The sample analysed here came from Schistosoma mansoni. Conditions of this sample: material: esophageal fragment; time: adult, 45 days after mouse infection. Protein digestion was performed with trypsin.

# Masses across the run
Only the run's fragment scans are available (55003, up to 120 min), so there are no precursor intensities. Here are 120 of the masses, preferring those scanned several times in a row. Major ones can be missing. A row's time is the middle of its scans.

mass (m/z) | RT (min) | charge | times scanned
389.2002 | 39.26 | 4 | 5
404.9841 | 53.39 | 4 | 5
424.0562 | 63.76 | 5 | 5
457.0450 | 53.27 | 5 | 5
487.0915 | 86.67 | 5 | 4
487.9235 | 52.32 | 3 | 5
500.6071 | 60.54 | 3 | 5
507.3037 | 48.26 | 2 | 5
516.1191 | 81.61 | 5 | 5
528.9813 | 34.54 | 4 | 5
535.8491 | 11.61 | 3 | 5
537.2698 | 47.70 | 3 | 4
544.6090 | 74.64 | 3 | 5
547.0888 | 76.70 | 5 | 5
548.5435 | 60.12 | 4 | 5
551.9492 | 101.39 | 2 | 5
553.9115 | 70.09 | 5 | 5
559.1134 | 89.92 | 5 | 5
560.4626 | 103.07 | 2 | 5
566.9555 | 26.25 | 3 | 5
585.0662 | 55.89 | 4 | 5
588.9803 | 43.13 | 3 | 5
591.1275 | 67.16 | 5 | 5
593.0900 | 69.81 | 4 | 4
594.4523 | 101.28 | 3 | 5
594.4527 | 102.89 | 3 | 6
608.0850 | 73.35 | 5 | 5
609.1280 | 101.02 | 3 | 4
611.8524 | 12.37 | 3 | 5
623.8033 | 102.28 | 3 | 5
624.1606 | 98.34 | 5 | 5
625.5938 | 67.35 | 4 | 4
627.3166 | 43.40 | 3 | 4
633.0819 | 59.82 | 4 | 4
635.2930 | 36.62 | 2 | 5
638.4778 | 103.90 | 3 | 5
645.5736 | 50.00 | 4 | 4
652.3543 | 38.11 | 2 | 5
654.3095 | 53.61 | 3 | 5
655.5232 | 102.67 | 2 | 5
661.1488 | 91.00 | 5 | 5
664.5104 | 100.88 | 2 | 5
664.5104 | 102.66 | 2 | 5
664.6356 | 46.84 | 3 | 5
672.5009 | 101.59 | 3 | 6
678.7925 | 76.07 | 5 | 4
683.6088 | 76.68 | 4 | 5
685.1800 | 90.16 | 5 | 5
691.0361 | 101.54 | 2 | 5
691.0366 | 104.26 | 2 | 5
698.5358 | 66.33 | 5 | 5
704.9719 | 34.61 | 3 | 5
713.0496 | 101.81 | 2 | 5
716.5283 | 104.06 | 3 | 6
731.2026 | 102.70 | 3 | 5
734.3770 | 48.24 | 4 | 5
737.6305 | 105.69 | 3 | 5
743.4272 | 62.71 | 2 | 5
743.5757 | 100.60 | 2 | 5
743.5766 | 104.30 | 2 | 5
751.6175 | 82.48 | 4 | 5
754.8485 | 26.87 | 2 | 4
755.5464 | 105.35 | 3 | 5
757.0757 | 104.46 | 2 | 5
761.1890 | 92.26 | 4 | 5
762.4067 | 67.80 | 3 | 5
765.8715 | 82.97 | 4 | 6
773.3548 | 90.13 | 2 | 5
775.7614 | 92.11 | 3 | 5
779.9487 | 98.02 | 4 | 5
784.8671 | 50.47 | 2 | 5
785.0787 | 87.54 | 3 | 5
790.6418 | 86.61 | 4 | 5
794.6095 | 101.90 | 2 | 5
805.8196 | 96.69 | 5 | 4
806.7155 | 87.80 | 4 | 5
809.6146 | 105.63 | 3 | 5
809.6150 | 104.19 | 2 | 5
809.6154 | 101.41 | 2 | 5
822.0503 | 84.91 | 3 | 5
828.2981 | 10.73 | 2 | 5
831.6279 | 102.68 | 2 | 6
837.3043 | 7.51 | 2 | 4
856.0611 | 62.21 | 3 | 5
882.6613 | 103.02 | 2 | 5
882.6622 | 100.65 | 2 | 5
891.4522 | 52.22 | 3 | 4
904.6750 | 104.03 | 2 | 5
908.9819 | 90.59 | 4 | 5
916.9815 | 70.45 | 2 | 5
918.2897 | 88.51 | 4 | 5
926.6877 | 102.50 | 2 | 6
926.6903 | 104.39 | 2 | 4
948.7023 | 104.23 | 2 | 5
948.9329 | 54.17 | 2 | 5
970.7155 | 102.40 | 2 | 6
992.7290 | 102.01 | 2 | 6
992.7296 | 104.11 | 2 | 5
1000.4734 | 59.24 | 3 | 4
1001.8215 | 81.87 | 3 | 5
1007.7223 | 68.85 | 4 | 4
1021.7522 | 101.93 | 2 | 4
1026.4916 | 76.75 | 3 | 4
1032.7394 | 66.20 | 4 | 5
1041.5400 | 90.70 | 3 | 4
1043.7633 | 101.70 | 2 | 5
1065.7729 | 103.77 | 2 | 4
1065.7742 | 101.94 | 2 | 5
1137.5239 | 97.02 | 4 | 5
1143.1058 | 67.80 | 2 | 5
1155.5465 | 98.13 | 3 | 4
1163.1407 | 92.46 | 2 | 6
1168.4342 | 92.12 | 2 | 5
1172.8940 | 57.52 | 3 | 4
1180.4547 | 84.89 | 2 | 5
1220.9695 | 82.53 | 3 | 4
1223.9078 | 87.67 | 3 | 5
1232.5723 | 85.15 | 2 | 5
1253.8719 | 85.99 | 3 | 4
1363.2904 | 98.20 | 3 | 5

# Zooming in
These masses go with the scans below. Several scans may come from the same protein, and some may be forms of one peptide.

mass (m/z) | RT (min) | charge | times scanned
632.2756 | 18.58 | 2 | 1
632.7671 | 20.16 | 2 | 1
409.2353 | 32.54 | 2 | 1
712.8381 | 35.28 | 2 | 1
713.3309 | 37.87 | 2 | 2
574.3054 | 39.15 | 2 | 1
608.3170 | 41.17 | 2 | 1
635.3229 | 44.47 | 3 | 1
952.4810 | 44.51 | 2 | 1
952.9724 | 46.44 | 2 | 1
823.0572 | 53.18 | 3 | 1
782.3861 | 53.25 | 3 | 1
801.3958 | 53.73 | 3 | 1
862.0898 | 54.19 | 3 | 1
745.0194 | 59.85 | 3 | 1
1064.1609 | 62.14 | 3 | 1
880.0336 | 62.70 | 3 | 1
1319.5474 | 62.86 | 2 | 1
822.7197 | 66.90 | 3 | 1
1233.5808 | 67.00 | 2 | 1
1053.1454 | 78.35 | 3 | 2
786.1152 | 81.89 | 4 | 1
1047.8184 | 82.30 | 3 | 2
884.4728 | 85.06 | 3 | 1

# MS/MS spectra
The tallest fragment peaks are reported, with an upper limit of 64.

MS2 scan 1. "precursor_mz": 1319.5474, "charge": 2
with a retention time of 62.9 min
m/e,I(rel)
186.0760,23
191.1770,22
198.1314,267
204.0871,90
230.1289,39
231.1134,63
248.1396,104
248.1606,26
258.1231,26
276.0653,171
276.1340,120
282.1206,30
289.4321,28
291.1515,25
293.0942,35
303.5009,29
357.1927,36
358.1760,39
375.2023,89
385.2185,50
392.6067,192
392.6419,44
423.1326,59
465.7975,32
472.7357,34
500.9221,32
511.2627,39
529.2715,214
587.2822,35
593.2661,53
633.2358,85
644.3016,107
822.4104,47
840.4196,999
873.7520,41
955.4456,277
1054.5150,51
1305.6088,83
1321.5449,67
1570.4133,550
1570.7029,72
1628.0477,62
Sequence: QFVC(cam)DFC(cam)DDFSYVDPVDGSHTK
Certainty: 90%
From: phosphoglucomutase (alpha-D-glucose-1,6-bisphosphate-dependent) (A0A5K4FE41)
Annotation:
248.1396: a2
248.1606: y2
258.1231: b2-H2O
276.0653: int. C(cam)D
276.1340: b2
282.1206: int. GSH
357.1927: b3-H2O
358.1760: b3-NH3
375.2023: b3
385.2185: y3
423.1326: int. C(cam)DF
511.2627: y5-H2O
529.2715: y5
593.2661: int. PVDGSH
633.2358: b5-NH3
644.3016: y6
822.4104: y8-H2O
840.4196: y8
955.4456: y9
1054.5150: y10

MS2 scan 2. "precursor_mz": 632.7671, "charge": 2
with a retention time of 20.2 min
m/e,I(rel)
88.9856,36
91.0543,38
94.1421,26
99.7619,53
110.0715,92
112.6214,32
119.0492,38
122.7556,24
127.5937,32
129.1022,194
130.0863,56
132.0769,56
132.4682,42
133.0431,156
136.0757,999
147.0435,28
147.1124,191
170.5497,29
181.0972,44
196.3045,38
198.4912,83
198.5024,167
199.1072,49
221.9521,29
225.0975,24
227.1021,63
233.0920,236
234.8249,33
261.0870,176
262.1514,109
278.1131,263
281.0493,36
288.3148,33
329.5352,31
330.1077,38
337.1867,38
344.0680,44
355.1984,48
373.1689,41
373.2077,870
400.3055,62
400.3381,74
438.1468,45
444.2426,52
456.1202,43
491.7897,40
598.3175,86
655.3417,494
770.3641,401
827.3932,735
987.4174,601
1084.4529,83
Sequence: YNC(cam)GN(deam)GGPAPEK
Certainty: 99%
From: phosphoglucomutase (alpha-D-glucose-1,6-bisphosphate-dependent) (A0A5K4FE41)
Annotation:
129.1022: y1-H2O
130.0863: y1-NH3
133.0431: immonium C(cam)
136.0757: immonium Y
147.1124: y1
199.1072: int. PE-CO
227.1021: int. PE
261.0870: b2-NH3
278.1131: b2
355.1984: y3-H2O
373.2077: y3
438.1468: b3
444.2426: y4
598.3175: y6
655.3417: y7
770.3641: y8
827.3932: y9
987.4174: y10

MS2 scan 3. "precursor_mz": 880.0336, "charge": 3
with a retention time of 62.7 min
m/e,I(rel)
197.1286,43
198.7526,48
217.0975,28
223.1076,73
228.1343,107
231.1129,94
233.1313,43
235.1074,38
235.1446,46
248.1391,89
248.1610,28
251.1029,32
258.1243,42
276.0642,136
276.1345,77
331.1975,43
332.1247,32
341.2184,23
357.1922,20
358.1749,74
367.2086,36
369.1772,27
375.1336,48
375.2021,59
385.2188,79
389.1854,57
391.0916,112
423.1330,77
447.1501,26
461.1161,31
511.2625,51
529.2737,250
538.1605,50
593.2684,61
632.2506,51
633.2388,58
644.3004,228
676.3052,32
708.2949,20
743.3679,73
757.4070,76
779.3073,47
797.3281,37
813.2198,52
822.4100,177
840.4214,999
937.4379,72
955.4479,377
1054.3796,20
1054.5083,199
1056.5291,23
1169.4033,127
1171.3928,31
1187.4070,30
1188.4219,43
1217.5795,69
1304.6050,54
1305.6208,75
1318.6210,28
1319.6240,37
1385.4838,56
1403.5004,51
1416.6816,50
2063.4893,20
The same neutral mass as scan 1, in a different charge state and at about the same time. Shared peaks include that scan's b3, y2, y3, y5, y6, y8, y9 and y10.
Sequence: QFVC(cam)DFC(cam)DDFSYVDPVDGSHTK
Certainty: 99%
From: phosphoglucomutase (alpha-D-glucose-1,6-bisphosphate-dependent) (A0A5K4FE41)
Annotation:
197.1286: int. PV
217.0975: int. FS-H2O
223.1076: int. SY-CO
235.1074: int. FS
248.1391: a2
248.1610: y2
251.1029: int. SY
258.1243: b2-H2O
276.0642: int. C(cam)D
276.1345: b2
357.1922: b3-H2O
358.1749: b3-NH3
367.2086: y3-H2O
369.1772: int. PVDG
375.1336: int. VC(cam)D
375.2021: b3
385.2188: y3
391.0916: int. C(cam)DD
423.1330: int. C(cam)DF
511.2625: y5-H2O
529.2737: y5
538.1605: int. DFC(cam)D
593.2684: int. PVDGSH
632.2506: b5-H2O
633.2388: b5-NH3
644.3004: y6
743.3679: y7
797.3281: b6
822.4100: y8-H2O
840.4214: y8
937.4379: y9-H2O
955.4479: y9
1054.3796: b8-H2O
1054.5083: y10
1169.4033: b9-H2O
1187.4070: b9
1217.5795: y11
1304.6050: y12
1403.5004: b11-H2O

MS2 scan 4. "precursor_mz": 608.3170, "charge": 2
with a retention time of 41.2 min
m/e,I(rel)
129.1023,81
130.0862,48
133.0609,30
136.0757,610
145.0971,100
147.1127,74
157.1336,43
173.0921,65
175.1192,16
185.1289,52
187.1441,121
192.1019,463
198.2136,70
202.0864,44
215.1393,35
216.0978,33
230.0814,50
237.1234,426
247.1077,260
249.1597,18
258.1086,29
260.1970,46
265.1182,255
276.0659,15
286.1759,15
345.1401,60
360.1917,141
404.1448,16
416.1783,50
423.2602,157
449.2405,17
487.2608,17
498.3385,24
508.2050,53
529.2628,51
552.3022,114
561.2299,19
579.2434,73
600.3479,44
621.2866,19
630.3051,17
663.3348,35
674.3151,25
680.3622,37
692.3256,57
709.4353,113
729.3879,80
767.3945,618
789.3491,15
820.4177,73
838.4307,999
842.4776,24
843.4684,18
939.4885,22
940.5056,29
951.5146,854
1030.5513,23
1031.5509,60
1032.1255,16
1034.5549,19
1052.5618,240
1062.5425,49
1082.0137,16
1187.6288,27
Sequence: YTIASQEYLK
Certainty: 99%
From: phosphoglucomutase (alpha-D-glucose-1,6-bisphosphate-dependent) (A0A5K4FE41)
Annotation:
129.1023: y1-H2O
130.0862: y1-NH3
136.0757: immonium Y
147.1127: y1
157.1336: int. IA-CO
185.1289: int. IA
187.1441: int. TI-CO
215.1393: int. TI
216.0978: int. SQ
237.1234: a2
247.1077: b2-H2O
258.1086: int. QE
260.1970: y2
265.1182: b2
286.1759: int. TIA
345.1401: int. SQE
360.1917: b3-H2O
416.1783: int. ASQE
423.2602: y3
449.2405: b4
508.2050: int. SQEY
552.3022: y4
663.3348: y5-NH3
680.3622: y5
767.3945: y6
820.4177: y7-H2O
838.4307: y7
951.5146: y8
1034.5549: y9-H2O
1052.5618: y9

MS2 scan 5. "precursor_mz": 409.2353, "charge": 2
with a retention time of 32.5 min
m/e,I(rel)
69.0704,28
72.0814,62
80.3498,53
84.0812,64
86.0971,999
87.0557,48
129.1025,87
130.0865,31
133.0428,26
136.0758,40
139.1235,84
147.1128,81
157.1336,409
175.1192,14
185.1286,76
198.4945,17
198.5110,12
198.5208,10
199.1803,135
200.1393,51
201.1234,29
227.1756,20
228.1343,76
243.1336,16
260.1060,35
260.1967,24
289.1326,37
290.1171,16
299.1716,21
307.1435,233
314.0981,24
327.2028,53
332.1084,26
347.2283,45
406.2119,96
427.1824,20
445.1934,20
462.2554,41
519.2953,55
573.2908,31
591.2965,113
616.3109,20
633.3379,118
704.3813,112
Sequence: ALNLVC(cam)K
Certainty: 90%
From: phosphoglucomutase (alpha-D-glucose-1,6-bisphosphate-dependent) (A0A5K4FE41)
Annotation:
72.0814: immonium V
84.0812: immonium K-NH3
86.0971: immonium L/I
87.0557: immonium N
129.1025: y1-H2O
130.0865: y1-NH3
133.0428: immonium C(cam)
147.1128: y1
157.1336: a2
185.1286: b2
200.1393: int. LN-CO
228.1343: int. LN
260.1060: int. VC(cam)
289.1326: y2-H2O
290.1171: y2-NH3
299.1716: b3
307.1435: y2
327.2028: int. NLV
406.2119: y3
519.2953: y4
616.3109: y5-NH3
633.3379: y5

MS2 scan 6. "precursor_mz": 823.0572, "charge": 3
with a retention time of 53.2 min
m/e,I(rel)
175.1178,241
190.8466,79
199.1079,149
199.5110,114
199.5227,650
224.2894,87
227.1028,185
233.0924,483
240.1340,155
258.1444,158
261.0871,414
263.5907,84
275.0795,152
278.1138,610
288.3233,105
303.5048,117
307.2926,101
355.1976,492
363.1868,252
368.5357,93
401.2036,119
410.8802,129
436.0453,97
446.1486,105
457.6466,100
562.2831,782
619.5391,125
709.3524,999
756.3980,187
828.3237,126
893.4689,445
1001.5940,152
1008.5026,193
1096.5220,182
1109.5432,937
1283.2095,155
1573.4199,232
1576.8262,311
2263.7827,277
Sequence: YNC(cam)GNGGPAPEKLTDAIFAQSEK
Certainty: 90%
From: phosphoglucomutase (alpha-D-glucose-1,6-bisphosphate-dependent) (A0A5K4FE41)
Annotation:
199.1079: int. PE-CO
227.1028: int. PE
258.1444: y2-H2O
261.0871: b2-NH3
275.0795: int. NC(cam)
278.1138: b2
355.1976: int. PEK
363.1868: y3
401.2036: int. LTDA
446.1486: int. NC(cam)GN
562.2831: y5
709.3524: y6
893.4689: y8
1008.5026: y9
1096.5220: b21++
1109.5432: y10
1576.8262: y14

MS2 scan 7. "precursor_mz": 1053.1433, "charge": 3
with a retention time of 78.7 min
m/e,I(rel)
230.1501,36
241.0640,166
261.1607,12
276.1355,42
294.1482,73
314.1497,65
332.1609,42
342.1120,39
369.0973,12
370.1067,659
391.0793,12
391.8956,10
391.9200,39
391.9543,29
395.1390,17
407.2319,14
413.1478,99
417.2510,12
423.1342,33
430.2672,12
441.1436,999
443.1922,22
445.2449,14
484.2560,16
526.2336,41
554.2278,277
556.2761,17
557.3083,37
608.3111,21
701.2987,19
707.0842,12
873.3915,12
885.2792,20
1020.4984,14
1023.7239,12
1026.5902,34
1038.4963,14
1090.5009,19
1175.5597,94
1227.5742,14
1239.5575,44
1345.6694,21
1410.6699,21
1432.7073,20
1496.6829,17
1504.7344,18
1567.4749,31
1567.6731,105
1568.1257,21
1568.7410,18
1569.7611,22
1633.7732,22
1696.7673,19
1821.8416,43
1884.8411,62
Sequence: C(pyrocam)PEALFQPSFLGMEASGIHETTYNSIM(ox)K
Certainty: 40%
Alternative assignments: something else - 60%
From: Actin-1 (P53470), if the peptide is right
Annotation:
230.1501: y2-CH4SO
241.0640: b2
261.1607: int. LF
276.1355: y2-H2O
294.1482: y2
314.1497: int. PSF-H2O
332.1609: int. PSF
342.1120: a3
370.1067: b3
407.2319: y3
413.1478: a4
423.1342: b4-H2O
430.2672: y4-CH4SO
441.1436: b4
445.2449: int. PSFL
526.2336: a5
554.2278: b5
608.3111: y5
701.2987: b6
1239.5575: y10
1345.6694: y12-CH4SO
1432.7073: y13-CH4SO
1884.8411: y17

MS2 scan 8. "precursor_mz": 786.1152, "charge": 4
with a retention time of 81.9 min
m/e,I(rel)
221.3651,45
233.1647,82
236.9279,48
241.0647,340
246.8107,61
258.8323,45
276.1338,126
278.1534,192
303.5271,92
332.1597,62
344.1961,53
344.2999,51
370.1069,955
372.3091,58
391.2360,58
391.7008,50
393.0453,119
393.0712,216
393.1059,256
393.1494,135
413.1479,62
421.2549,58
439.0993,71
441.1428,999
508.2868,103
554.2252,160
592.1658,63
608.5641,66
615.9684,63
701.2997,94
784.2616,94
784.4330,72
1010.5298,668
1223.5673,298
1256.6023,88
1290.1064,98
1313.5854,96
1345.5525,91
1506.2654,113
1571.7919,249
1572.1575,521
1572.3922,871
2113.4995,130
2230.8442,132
Sequence: C(pyrocam)PEALFQPSFLGMEASGIHETTYNSIMK
Certainty: 40%
Alternative assignments: something else - 60%
From: Actin-1 (P53470), if the peptide is right
Annotation:
241.0647: b2
278.1534: y2
332.1597: int. PSF
370.1069: b3
391.2360: y3
413.1479: a4
441.1428: b4
554.2252: b5
701.2997: b6
1223.5673: y10
1313.5854: b12-NH3

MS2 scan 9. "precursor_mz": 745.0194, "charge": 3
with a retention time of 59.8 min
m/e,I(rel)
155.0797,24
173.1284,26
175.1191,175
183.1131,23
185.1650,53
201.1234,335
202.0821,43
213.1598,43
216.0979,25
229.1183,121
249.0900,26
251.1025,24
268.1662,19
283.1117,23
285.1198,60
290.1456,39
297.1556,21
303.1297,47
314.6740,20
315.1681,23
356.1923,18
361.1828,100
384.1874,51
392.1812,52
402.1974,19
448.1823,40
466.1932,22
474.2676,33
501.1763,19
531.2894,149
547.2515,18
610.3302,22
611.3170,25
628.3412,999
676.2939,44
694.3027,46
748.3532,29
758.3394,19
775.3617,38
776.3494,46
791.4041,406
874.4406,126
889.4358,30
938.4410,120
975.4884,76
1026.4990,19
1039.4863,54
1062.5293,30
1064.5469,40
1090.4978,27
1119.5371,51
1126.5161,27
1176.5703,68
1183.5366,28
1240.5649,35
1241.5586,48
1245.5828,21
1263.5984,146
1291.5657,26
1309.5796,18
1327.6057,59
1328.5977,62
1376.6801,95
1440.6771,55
Sequence: DLYSNTVLSGGSTM(ox)YPGIADR
Certainty: 99%
From: Actin-1 (P53470)
Annotation:
155.0797: int. PG
175.1191: y1
185.1650: int. VL-CO
201.1234: a2
202.0821: int. SN
213.1598: int. VL
216.0979: int. NT
229.1183: b2
249.0900: int. TM(ox)
251.1025: int. YS
268.1662: int. PGI
285.1198: int. SNT-H2O
290.1456: y2
297.1556: int. NTV-H2O
303.1297: int. SNT
314.6740: y6++
315.1681: int. NTV
361.1828: y3
392.1812: b3
402.1974: int. SNTV
466.1932: int. YSNT
474.2676: y4
531.2894: y5
610.3302: y6-H2O
611.3170: y6-NH3
628.3412: y6
676.2939: b6-H2O
694.3027: b6
775.3617: b7-H2O
776.3494: b7-NH3
791.4041: y7
874.4406: y8-CH4SO
889.4358: b8-NH3
938.4410: y8
975.4884: y9-CH4SO
1039.4863: y9
1090.4978: b11-NH3
1119.5371: y11-CH4SO
1126.5161: y10
1176.5703: y12-CH4SO
1183.5366: y11
1240.5649: y12
1241.5586: y12 iso1
1263.5984: y13-CH4SO
1309.5796: y13-H2O
1327.6057: y13
1328.5977: y13 iso1
1376.6801: y14-CH4SO
1440.6771: y14

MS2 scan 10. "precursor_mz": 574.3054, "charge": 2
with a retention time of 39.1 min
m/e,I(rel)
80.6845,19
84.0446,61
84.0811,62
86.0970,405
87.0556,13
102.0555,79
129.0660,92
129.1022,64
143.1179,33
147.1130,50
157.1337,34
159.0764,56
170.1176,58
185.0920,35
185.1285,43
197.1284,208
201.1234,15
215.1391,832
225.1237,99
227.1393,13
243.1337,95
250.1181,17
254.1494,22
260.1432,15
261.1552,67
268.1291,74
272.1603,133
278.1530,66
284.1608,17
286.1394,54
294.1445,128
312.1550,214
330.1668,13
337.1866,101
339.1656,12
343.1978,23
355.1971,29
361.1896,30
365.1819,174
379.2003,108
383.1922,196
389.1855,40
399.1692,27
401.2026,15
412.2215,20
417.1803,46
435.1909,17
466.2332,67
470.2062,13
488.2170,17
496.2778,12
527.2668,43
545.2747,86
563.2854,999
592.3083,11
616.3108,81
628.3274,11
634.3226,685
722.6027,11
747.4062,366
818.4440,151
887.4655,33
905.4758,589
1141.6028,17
Sequence: EISALAPSTMK
Certainty: 99%
From: Actin-1 (P53470)
Annotation:
84.0446: immonium E-H2O
84.0811: immonium K-NH3
86.0970: immonium L/I
102.0555: a1
129.1022: y1-H2O
147.1130: y1
157.1337: int. AL-CO
159.0764: int. SA
185.0920: int. PS
185.1285: int. AL
201.1234: int. IS
215.1391: a2
225.1237: b2-H2O
243.1337: b2
254.1494: int. ISA-H2O
260.1432: y2-H2O
268.1291: int. PST-H2O
272.1603: int. ISA
278.1530: y2
286.1394: int. PST
312.1550: b3-H2O
330.1668: b3
343.1978: int. SALA
361.1896: y3-H2O
379.2003: y3
383.1922: b4-H2O
401.2026: b4
417.1803: int. PSTM
466.2332: y4
496.2778: b5-H2O
545.2747: y5-H2O
563.2854: y5
616.3108: y6-H2O
634.3226: y6
747.4062: y7
818.4440: y8
887.4655: y9-H2O
905.4758: y9

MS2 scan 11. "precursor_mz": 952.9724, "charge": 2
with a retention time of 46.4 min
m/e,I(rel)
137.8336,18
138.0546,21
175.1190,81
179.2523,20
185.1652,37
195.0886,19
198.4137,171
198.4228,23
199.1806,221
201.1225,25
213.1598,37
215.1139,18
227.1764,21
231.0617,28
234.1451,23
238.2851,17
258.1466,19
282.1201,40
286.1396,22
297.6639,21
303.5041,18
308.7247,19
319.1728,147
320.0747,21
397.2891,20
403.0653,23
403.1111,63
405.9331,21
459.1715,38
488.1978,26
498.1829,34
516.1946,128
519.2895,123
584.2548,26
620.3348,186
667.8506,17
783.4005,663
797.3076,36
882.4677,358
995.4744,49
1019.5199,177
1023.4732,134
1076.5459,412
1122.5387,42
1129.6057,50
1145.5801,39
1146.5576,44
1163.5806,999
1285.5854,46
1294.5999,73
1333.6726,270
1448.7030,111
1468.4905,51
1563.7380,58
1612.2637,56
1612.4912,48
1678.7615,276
Sequence: LIDDN(deam)GISGHVYTTVSGR
Certainty: 99%
From: phosphoglucomutase (alpha-D-glucose-1,6-bisphosphate-dependent) (A0A5K4FE41)
Annotation:
175.1190: y1
195.0886: int. GH
199.1806: a2
201.1225: int. IS
215.1139: y2-NH3
227.1764: b2
231.0617: int. DD
258.1466: int. GIS
282.1201: int. SGH
286.1396: int. N(deam)GI
319.1728: y3
403.1111: int. DDN(deam)G
459.1715: int. IDDN(deam)
519.2895: y5
620.3348: y6
783.4005: y7
882.4677: y8
995.4744: a10
1019.5199: y9
1023.4732: b10
1076.5459: y10
1122.5387: b11
1145.5801: y11-H2O
1146.5576: y11-NH3
1163.5806: y11
1333.6726: y13
1448.7030: y14
1563.7380: y15
1678.7615: y16

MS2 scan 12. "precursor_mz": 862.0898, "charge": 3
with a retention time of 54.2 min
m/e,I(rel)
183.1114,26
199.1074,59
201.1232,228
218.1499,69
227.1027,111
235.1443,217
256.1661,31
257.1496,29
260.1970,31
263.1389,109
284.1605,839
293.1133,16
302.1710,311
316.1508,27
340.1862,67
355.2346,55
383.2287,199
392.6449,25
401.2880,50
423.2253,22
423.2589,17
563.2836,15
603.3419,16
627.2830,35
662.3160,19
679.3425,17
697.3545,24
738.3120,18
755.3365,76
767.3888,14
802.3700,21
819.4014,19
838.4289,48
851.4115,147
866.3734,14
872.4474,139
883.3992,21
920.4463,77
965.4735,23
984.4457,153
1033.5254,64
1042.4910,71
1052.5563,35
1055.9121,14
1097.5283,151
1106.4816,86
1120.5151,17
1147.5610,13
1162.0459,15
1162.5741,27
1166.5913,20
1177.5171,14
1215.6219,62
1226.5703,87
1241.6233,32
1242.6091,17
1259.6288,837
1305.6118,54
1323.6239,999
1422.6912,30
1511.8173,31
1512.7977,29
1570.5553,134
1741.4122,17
Sequence: VYVDTYESDPAKYTIASQEYLK picked at isotope +1
Certainty: 90%
From: phosphoglucomutase (alpha-D-glucose-1,6-bisphosphate-dependent) (A0A5K4FE41)
Annotation:
235.1443: a2
260.1970: y2
263.1389: b2
423.2589: y3
767.3888: y6
838.4289: y7
1052.5563: y9
1215.6219: y10
1242.6091: y21++
1511.8173: y13

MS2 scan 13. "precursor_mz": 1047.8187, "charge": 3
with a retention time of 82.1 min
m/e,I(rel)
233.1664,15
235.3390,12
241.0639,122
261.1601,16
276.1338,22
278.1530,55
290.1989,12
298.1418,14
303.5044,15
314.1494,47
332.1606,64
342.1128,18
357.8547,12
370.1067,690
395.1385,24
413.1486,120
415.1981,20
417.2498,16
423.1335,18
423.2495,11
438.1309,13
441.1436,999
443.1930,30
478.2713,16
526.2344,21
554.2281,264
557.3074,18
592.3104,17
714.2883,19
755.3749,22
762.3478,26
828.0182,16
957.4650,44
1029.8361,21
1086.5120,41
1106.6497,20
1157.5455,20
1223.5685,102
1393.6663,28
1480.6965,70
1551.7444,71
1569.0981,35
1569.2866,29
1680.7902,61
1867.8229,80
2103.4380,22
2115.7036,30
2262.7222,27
Sequence: C(pyrocam)PEALFQPSFLGMEASGIHETTYNSIMK
Certainty: 75%
Alternative assignments: something else - 25%
From: Actin-1 (P53470), if the peptide is right
Annotation:
233.1664: int. LF-CO
241.0639: b2
261.1601: int. LF
276.1338: int. FQ
278.1530: y2
298.1418: int. PEA
314.1494: int. PSF-H2O
332.1606: int. PSF
342.1128: a3
370.1067: b3
413.1486: a4
423.1335: b4-H2O
441.1436: b4
478.2713: y4
526.2344: a5
554.2281: b5
592.3104: y5
755.3749: y6
957.4650: y8
1086.5120: y9
1223.5685: y10
1393.6663: y12
1480.6965: y13
1551.7444: y14
1680.7902: y15

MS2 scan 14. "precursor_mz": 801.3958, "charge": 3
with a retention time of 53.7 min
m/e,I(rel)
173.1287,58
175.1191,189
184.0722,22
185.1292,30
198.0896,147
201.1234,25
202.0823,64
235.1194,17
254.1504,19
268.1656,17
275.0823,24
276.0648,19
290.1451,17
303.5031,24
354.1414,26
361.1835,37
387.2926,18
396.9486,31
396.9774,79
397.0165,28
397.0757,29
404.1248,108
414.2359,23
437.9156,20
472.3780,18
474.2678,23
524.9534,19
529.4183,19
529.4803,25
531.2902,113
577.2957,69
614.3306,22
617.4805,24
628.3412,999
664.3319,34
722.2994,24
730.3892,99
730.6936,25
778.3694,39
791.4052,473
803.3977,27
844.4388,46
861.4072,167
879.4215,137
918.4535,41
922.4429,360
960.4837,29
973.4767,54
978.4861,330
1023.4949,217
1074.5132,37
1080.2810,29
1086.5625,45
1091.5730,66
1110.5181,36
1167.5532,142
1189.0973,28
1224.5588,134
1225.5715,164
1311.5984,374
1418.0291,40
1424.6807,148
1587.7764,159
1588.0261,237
Against scan 9, this peptide measures about 169.13 Da heavier. Shared peaks include that scan's y1, y2, y3, y4, y5, y6 and y7.
Sequence: (cam)-KDLYSNTVLSGGSTMYPGIADR
Certainty: 70%
Alternative assignments: something else - 30%
From: Actin-1 (P53470), if the peptide is right
Annotation:
173.1287: int. TV-CO
175.1191: y1
184.0722: int. SN-H2O
185.1292: int. IA
201.1234: int. TV
202.0823: int. SN
268.1656: int. PGI
290.1451: y2
361.1835: y3
414.2359: b3
474.2678: y4
531.2902: y5
577.2957: b4
628.3412: y6
664.3319: b5
778.3694: b6
791.4052: y7
861.4072: b7-H2O
879.4215: b7
922.4429: y8
960.4837: b8-H2O
978.4861: b8
1023.4949: y9
1091.5730: b9
1110.5181: y10
1167.5532: y11
1224.5588: y12
1225.5715: y12 iso1
1311.5984: y13
1424.6807: y14

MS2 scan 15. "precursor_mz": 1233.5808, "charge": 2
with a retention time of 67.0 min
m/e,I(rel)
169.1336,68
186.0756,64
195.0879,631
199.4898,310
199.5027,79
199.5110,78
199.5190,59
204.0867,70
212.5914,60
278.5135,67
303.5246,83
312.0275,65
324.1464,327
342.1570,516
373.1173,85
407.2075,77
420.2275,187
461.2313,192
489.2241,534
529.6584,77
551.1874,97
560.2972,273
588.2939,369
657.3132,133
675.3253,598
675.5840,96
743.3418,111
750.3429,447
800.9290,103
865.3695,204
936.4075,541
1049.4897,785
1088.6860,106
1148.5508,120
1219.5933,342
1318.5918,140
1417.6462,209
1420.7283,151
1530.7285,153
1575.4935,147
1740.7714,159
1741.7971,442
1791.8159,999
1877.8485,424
Sequence: HGFFVSPC(cam)DSLAVIADNTDC(cam)IK
Certainty: 99%
From: phosphoglucomutase (alpha-D-glucose-1,6-bisphosphate-dependent) (A0A5K4FE41)
Annotation:
195.0879: b2
324.1464: b3-H2O
342.1570: b3
373.1173: int. PC(cam)D
420.2275: y3
461.2313: a4
489.2241: b4
560.2972: a5
588.2939: b5
657.3132: b6-H2O
675.3253: b6
750.3429: y6
865.3695: y7
936.4075: y8
1049.4897: y9
1148.5508: y10
1219.5933: y11
1318.5918: b12
1417.6462: b13
1530.7285: b14
1791.8159: y16

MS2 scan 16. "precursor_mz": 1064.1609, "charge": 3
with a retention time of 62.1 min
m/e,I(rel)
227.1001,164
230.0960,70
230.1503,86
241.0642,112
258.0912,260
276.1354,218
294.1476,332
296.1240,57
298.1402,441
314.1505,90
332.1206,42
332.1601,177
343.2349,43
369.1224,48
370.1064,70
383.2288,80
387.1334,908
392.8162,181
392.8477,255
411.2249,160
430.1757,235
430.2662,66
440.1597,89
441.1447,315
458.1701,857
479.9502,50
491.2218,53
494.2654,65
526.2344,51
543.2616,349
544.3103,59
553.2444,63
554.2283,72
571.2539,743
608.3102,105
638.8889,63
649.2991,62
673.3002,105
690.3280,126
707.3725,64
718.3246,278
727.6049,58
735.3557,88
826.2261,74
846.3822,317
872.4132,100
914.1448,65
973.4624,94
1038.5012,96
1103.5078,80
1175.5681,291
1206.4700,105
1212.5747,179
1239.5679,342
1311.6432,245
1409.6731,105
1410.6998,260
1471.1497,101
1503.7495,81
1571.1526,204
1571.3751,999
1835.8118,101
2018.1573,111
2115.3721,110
Sequence: C(cam)PEALFQPSFLGM(ox)EASGIHETTYNSIM(ox)K
Certainty: 90%
From: Actin-1 (P53470)
Annotation:
230.0960: a2
230.1503: y2-CH4SO
258.0912: b2
276.1354: y2-H2O
294.1476: y2
298.1402: int. PEA
314.1505: int. PSF-H2O
332.1601: int. PSF
343.2349: y3-CH4SO
369.1224: b3-H2O
387.1334: b3
411.2249: int. PEAL
430.1757: a4
430.2662: y4-CH4SO
440.1597: b4-H2O
458.1701: b4
494.2654: y4
543.2616: a5
544.3103: y5-CH4SO
553.2444: b5-H2O
571.2539: b5
608.3102: y5
649.2991: int. PSFLGM(ox)
690.3280: a6
707.3725: y6-CH4SO
718.3246: b6
846.3822: b7
872.4132: y7
973.4624: y8
1175.5681: y10-CH4SO
1239.5679: y10
1409.6731: y12
1503.7495: y14-CH4SO

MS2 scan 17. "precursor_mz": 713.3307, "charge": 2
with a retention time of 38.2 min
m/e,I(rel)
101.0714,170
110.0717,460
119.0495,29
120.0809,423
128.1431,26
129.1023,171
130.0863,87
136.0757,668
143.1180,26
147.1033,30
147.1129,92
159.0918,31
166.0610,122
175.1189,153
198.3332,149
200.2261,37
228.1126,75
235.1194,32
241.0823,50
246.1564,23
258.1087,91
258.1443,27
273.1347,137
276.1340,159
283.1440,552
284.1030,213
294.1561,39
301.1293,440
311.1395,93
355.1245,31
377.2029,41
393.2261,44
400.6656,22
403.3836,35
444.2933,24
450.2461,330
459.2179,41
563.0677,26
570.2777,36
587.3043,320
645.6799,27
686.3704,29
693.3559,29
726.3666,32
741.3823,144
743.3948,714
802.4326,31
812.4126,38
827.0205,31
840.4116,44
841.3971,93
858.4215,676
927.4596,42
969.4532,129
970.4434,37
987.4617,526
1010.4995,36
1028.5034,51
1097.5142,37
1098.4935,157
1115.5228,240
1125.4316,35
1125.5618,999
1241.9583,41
Sequence: YFQEN(deam)GVHGFAR
Certainty: 99%
From: phosphoglucomutase (alpha-D-glucose-1,6-bisphosphate-dependent) (A0A5K4FE41)
Annotation:
101.0714: immonium Q
110.0717: immonium H
120.0809: immonium F
136.0757: immonium Y
175.1189: y1
246.1564: y2
258.1087: int. QE
276.1340: int. FQ
283.1440: a2
294.1561: int. GVH
311.1395: b2
393.2261: y3
450.2461: y4
570.2777: y5-NH3
587.3043: y5
686.3704: y6
726.3666: y7-NH3
743.3948: y7
841.3971: y8-NH3
858.4215: y8
969.4532: y9-H2O
970.4434: y9-NH3
987.4617: y9
1097.5142: y10-H2O
1098.4935: y10-NH3
1115.5228: y10

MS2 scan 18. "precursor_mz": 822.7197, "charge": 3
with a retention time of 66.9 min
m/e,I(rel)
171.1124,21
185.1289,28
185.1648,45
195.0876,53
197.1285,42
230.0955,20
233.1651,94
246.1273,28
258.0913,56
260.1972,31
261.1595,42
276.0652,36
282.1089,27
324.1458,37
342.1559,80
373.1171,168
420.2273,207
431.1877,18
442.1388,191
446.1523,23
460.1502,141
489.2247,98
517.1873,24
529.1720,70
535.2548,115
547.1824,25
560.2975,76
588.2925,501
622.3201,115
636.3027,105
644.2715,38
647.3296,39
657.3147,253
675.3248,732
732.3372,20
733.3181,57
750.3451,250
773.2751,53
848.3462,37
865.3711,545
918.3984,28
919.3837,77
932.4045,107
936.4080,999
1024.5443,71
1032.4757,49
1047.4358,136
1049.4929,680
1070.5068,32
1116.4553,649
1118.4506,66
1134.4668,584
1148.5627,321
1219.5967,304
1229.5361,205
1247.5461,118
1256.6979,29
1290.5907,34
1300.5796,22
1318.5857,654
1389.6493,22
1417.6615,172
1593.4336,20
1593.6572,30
Same neutral mass as scan 15, at another charge and at about the same time. Shared peaks include scan 15's b13, y3, y6, y7, y8, y9, y10 and y11.
Sequence: HGFFVSPC(cam)DSLAVIADNTDC(cam)IK
Certainty: 99%
From: phosphoglucomutase (alpha-D-glucose-1,6-bisphosphate-dependent) (A0A5K4FE41)
Annotation:
171.1124: int. AV
185.1289: int. LA
195.0876: b2
230.0955: int. PC(cam)-CO
258.0913: int. PC(cam)
260.1972: y2
276.0652: int. C(cam)D
324.1458: b3-H2O
342.1559: b3
373.1171: int. PC(cam)D
420.2273: y3
446.1523: int. DNTD
460.1502: int. SPC(cam)D
489.2247: b4
535.2548: y4
560.2975: a5
588.2925: b5
636.3027: y5
644.2715: int. PC(cam)DSLA
647.3296: a6
657.3147: b6-H2O
675.3248: b6
732.3372: y6-H2O
733.3181: y6-NH3
750.3451: y6
848.3462: y7-NH3
865.3711: y7
918.3984: y8-H2O
919.3837: y8-NH3
932.4045: b8
936.4080: y8
1032.4757: y9-NH3
1047.4358: b9
1049.4929: y9
1116.4553: b10-H2O
1134.4668: b10
1148.5627: y10
1219.5967: y11
1229.5361: b11-H2O
1247.5461: b11
1290.5907: a12
1300.5796: b12-H2O
1318.5857: b12
1417.6615: b13

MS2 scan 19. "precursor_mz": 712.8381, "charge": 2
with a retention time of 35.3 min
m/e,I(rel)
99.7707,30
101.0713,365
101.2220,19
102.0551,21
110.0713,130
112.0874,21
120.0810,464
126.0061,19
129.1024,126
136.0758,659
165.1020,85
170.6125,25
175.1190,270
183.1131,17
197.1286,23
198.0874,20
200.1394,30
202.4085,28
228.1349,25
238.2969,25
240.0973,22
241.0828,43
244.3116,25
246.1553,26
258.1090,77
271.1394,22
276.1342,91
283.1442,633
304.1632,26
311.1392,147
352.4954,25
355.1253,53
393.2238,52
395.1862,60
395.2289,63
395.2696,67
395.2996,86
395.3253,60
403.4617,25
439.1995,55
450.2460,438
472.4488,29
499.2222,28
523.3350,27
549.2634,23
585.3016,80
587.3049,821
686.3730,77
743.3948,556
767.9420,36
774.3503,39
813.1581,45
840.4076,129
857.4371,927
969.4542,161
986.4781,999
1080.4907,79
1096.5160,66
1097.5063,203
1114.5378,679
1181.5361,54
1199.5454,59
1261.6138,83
Against scan 17, the neutral mass is about 0.99 Da lighter. Recurring here: that scan's b2, y1, y2, y3, y4, y5, y6 and y7. Shifted by that mass: that scan's y8 to 857.4371, y9 to 986.4781, y10 to 1114.5378.
Sequence: YFQENGVHGFAR
Certainty: 99%
From: phosphoglucomutase (alpha-D-glucose-1,6-bisphosphate-dependent) (A0A5K4FE41)
Annotation:
101.0713: immonium Q
102.0551: immonium E
110.0713: immonium H
112.0874: immonium R-NH3
120.0810: immonium F
136.0758: immonium Y
175.1190: y1
240.0973: int. QE-H2O
246.1553: y2
258.1090: int. QE
271.1394: int. NGV
276.1342: int. FQ
283.1442: a2
311.1392: b2
393.2238: y3
439.1995: b3
450.2460: y4
549.2634: y10-NH3++
587.3049: y5
686.3730: y6
743.3948: y7
840.4076: y8-NH3
857.4371: y8
969.4542: y9-NH3
986.4781: y9
1097.5063: y10-NH3
1114.5378: y10
1261.6138: y11

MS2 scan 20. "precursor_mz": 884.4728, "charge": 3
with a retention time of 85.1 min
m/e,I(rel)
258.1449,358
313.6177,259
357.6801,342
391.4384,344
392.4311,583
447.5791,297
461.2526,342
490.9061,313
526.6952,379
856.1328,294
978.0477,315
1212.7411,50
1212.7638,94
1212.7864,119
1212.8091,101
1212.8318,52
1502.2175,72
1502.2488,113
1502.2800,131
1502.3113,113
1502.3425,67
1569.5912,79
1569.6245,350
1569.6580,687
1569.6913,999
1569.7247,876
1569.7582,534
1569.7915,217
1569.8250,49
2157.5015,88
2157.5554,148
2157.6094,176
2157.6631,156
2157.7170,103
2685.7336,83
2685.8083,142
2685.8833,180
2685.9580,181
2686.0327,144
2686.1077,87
Sequence: no peptide assigned

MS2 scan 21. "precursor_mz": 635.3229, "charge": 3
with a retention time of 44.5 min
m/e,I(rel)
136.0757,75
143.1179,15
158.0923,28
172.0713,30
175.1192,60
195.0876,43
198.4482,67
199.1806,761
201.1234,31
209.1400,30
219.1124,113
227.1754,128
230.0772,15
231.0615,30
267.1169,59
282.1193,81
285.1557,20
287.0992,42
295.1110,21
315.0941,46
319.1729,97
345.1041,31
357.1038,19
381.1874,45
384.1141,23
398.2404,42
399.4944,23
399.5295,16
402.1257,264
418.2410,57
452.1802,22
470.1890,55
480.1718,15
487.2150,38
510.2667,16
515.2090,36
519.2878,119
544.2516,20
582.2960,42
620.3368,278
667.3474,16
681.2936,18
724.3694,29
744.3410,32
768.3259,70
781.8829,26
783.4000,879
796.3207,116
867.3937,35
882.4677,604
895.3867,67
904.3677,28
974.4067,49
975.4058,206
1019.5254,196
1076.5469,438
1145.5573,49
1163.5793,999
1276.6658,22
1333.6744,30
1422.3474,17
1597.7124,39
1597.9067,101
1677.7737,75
Compared with scan 11, the neutral mass is about 0.98 Da lighter. The peaks in common include scan 11's y5, y6, y7, y8, y9, y10, y11 and y13. Moved by the same mass: that scan's y16 to 1677.7737.
Sequence: LIDDNGISGHVYTTVSGR
Certainty: 99%
From: phosphoglucomutase (alpha-D-glucose-1,6-bisphosphate-dependent) (A0A5K4FE41)
Annotation:
136.0757: immonium Y
158.0923: y1-NH3
172.0713: int. NG
175.1192: y1
195.0876: int. GH
199.1806: a2
201.1234: int. IS
227.1754: b2
230.0772: int. DN
231.0615: int. DD
282.1193: int. SGH
285.1557: int. NGI
287.0992: int. DNG
319.1729: y3
345.1041: int. DDN
381.1874: int. SGHV
402.1257: int. DDNG
418.2410: y4
510.2667: y9++
519.2878: y5
582.2960: y11++
620.3368: y6
667.3474: y13++
724.3694: y14++
781.8829: y15++
783.4000: y7
882.4677: y8
1019.5254: y9
1076.5469: y10
1163.5793: y11
1276.6658: y12
1333.6744: y13
1677.7737: y16

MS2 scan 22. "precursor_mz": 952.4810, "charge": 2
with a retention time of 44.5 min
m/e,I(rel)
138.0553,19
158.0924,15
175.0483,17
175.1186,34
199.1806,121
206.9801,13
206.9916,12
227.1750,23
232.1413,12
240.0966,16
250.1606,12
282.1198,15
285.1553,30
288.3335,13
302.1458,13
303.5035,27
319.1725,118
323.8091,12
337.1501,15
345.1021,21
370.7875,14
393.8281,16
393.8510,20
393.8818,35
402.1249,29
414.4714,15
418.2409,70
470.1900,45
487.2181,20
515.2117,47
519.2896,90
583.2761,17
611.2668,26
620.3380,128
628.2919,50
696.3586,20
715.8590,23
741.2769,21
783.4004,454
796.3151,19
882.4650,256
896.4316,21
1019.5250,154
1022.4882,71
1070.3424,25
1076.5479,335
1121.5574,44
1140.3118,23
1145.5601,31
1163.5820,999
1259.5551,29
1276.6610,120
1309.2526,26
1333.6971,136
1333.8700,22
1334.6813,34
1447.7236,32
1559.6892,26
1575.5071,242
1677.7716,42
Same neutral mass as scan 21, at another charge and at about the same time. Shared peaks include that scan's y7, y8, y9, y10, y11, y12, y13 and y16.
Sequence: LIDDNGISGHVYTTVSGR
Certainty: 99%
From: phosphoglucomutase (alpha-D-glucose-1,6-bisphosphate-dependent) (A0A5K4FE41)
Annotation:
158.0924: y1-NH3
175.1186: y1
199.1806: a2
227.1750: b2
232.1413: y2
282.1198: int. SGH
285.1553: int. NGI
302.1458: y3-NH3
319.1725: y3
345.1021: int. DDN
402.1249: int. DDNG
418.2409: y4
519.2896: y5
611.2668: b6-NH3
620.3380: y6
628.2919: b6
715.8590: y14-NH3++
783.4004: y7
882.4650: y8
1019.5250: y9
1022.4882: b10
1076.5479: y10
1121.5574: b11
1145.5601: y11-H2O
1163.5820: y11
1276.6610: y12
1333.6971: y13
1447.7236: y14
1677.7716: y16

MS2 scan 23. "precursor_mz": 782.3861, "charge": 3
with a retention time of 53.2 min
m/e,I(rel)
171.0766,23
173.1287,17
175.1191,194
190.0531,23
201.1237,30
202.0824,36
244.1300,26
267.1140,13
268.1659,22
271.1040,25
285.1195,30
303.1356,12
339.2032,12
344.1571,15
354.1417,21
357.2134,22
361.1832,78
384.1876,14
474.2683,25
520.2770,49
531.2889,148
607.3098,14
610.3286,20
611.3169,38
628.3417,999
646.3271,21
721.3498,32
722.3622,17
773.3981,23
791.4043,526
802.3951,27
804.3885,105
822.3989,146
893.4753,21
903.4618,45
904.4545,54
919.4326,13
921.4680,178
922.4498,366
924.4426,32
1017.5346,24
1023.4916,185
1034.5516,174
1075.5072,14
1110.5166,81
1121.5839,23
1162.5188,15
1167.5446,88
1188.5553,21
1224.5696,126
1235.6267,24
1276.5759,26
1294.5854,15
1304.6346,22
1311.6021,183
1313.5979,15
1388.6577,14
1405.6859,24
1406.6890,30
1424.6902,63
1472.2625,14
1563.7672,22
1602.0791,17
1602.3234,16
Relative to scan 9, the neutral mass is about 112.10 Da heavier. Shared peaks include scan 9's y1, y3, y4, y5, y6 and y7.
Sequence: KDLYSNTVLSGGSTMYPGIADR
Certainty: 99%
From: Actin-1 (P53470)
Annotation:
173.1287: int. TV-CO
175.1191: y1
201.1237: int. TV
202.0824: int. SN
244.1300: b2
268.1659: int. PGI
339.2032: b3-H2O
344.1571: y3-NH3
357.2134: b3
361.1832: y3
474.2683: y4
520.2770: b4
531.2889: y5
607.3098: b5
610.3286: y6-H2O
611.3169: y6-NH3
628.3417: y6
721.3498: b6
773.3981: y7-H2O
791.4043: y7
804.3885: b7-H2O
822.3989: b7
893.4753: a8
903.4618: b8-H2O
921.4680: b8
922.4498: y8
1017.5346: b9-NH3
1023.4916: y9
1034.5516: b9
1110.5166: y10
1121.5839: b10
1167.5446: y11
1224.5696: y12
1235.6267: b12
1294.5854: y13-NH3
1311.6021: y13
1405.6859: b14-H2O
1406.6890: b14-NH3
1424.6902: y14

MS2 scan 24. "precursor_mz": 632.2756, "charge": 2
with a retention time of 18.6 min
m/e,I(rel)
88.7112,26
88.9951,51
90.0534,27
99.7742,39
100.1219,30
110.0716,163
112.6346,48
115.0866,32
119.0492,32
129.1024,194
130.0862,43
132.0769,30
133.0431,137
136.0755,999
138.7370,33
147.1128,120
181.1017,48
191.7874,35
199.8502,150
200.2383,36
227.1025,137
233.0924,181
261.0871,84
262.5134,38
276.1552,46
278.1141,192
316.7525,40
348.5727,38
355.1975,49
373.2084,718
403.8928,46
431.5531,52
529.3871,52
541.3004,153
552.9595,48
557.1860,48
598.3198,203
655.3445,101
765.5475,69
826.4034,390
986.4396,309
Against scan 2, the neutral mass is about 0.98 Da lighter. Shared peaks include scan 2's b2, y1, y3, y6 and y7. Moved by the same mass: that scan's y9 to 826.4034, y10 to 986.4396.
Sequence: YNC(cam)GNGGPAPEK
Certainty: 99%
From: phosphoglucomutase (alpha-D-glucose-1,6-bisphosphate-dependent) (A0A5K4FE41)
Annotation:
129.1024: y1-H2O
130.0862: y1-NH3
133.0431: immonium C(cam)
136.0755: immonium Y
147.1128: y1
227.1025: int. PE
261.0871: b2-NH3
276.1552: y2
278.1141: b2
355.1975: y3-H2O
373.2084: y3
541.3004: y5
598.3198: y6
655.3445: y7
826.4034: y9
986.4396: y10

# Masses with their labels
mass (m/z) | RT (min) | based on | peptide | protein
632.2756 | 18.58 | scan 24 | YNC(cam)GNGGPAPEK | phosphoglucomutase (alpha-D-glucose-1,6-bisphosphate-dependent) (A0A5K4FE41)
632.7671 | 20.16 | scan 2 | YNC(cam)GN(deam)GGPAPEK | phosphoglucomutase (alpha-D-glucose-1,6-bisphosphate-dependent) (A0A5K4FE41)
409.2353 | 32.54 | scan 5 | ALNLVC(cam)K | phosphoglucomutase (alpha-D-glucose-1,6-bisphosphate-dependent) (A0A5K4FE41)
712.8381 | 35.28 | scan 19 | YFQENGVHGFAR | phosphoglucomutase (alpha-D-glucose-1,6-bisphosphate-dependent) (A0A5K4FE41)
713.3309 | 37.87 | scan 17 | YFQEN(deam)GVHGFAR | phosphoglucomutase (alpha-D-glucose-1,6-bisphosphate-dependent) (A0A5K4FE41)
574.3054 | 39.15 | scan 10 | EISALAPSTMK | Actin-1 (P53470)
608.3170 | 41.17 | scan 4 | YTIASQEYLK | phosphoglucomutase (alpha-D-glucose-1,6-bisphosphate-dependent) (A0A5K4FE41)
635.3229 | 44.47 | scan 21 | LIDDNGISGHVYTTVSGR | phosphoglucomutase (alpha-D-glucose-1,6-bisphosphate-dependent) (A0A5K4FE41)
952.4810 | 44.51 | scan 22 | LIDDNGISGHVYTTVSGR | phosphoglucomutase (alpha-D-glucose-1,6-bisphosphate-dependent) (A0A5K4FE41)
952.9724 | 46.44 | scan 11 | LIDDN(deam)GISGHVYTTVSGR | phosphoglucomutase (alpha-D-glucose-1,6-bisphosphate-dependent) (A0A5K4FE41)
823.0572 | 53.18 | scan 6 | YNC(cam)GNGGPAPEKLTDAIFAQSEK | phosphoglucomutase (alpha-D-glucose-1,6-bisphosphate-dependent) (A0A5K4FE41)
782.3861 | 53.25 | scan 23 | KDLYSNTVLSGGSTMYPGIADR | Actin-1 (P53470)
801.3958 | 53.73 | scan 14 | (cam)-KDLYSNTVLSGGSTMYPGIADR (uncertain) | Actin-1 (P53470), if the peptide is right
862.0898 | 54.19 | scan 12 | VYVDTYESDPAKYTIASQEYLK picked at isotope +1 | phosphoglucomutase (alpha-D-glucose-1,6-bisphosphate-dependent) (A0A5K4FE41)
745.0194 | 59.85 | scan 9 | DLYSNTVLSGGSTM(ox)YPGIADR | Actin-1 (P53470)
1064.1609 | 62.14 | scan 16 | C(cam)PEALFQPSFLGM(ox)EASGIHETTYNSIM(ox)K | Actin-1 (P53470)
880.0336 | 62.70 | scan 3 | QFVC(cam)DFC(cam)DDFSYVDPVDGSHTK | phosphoglucomutase (alpha-D-glucose-1,6-bisphosphate-dependent) (A0A5K4FE41)
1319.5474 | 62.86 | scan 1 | QFVC(cam)DFC(cam)DDFSYVDPVDGSHTK | phosphoglucomutase (alpha-D-glucose-1,6-bisphosphate-dependent) (A0A5K4FE41)
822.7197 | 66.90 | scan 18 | HGFFVSPC(cam)DSLAVIADNTDC(cam)IK | phosphoglucomutase (alpha-D-glucose-1,6-bisphosphate-dependent) (A0A5K4FE41)
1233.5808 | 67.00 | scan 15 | HGFFVSPC(cam)DSLAVIADNTDC(cam)IK | phosphoglucomutase (alpha-D-glucose-1,6-bisphosphate-dependent) (A0A5K4FE41)
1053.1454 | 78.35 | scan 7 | C(pyrocam)PEALFQPSFLGMEASGIHETTYNSIM(ox)K (only a guess) | Actin-1 (P53470), if the peptide is right
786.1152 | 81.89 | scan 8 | C(pyrocam)PEALFQPSFLGMEASGIHETTYNSIMK (only a guess) | Actin-1 (P53470), if the peptide is right
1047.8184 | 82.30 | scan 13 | C(pyrocam)PEALFQPSFLGMEASGIHETTYNSIMK (uncertain) | Actin-1 (P53470), if the peptide is right
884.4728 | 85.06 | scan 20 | no label | -

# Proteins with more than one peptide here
- Scans 1, 2, 3, 4, 5, 6, 11, 12, 15, 17, 18, 19, 21, 22 and 24: 9 peptides of phosphoglucomutase (alpha-D-glucose-1,6-bisphosphate-dependent) (A0A5K4FE41). These scans cover residues 331-353, 504-537, 544-550, 657-696 and 726-747 of its 772 residues.
- Scans 9, 10, 16 and 23: 4 peptides of Actin-1 (P53470). These scans cover residues 258-285, 292-313 and 317-327 of its 376 residues. Scans 7, 8, 13 and 14 may belong here too.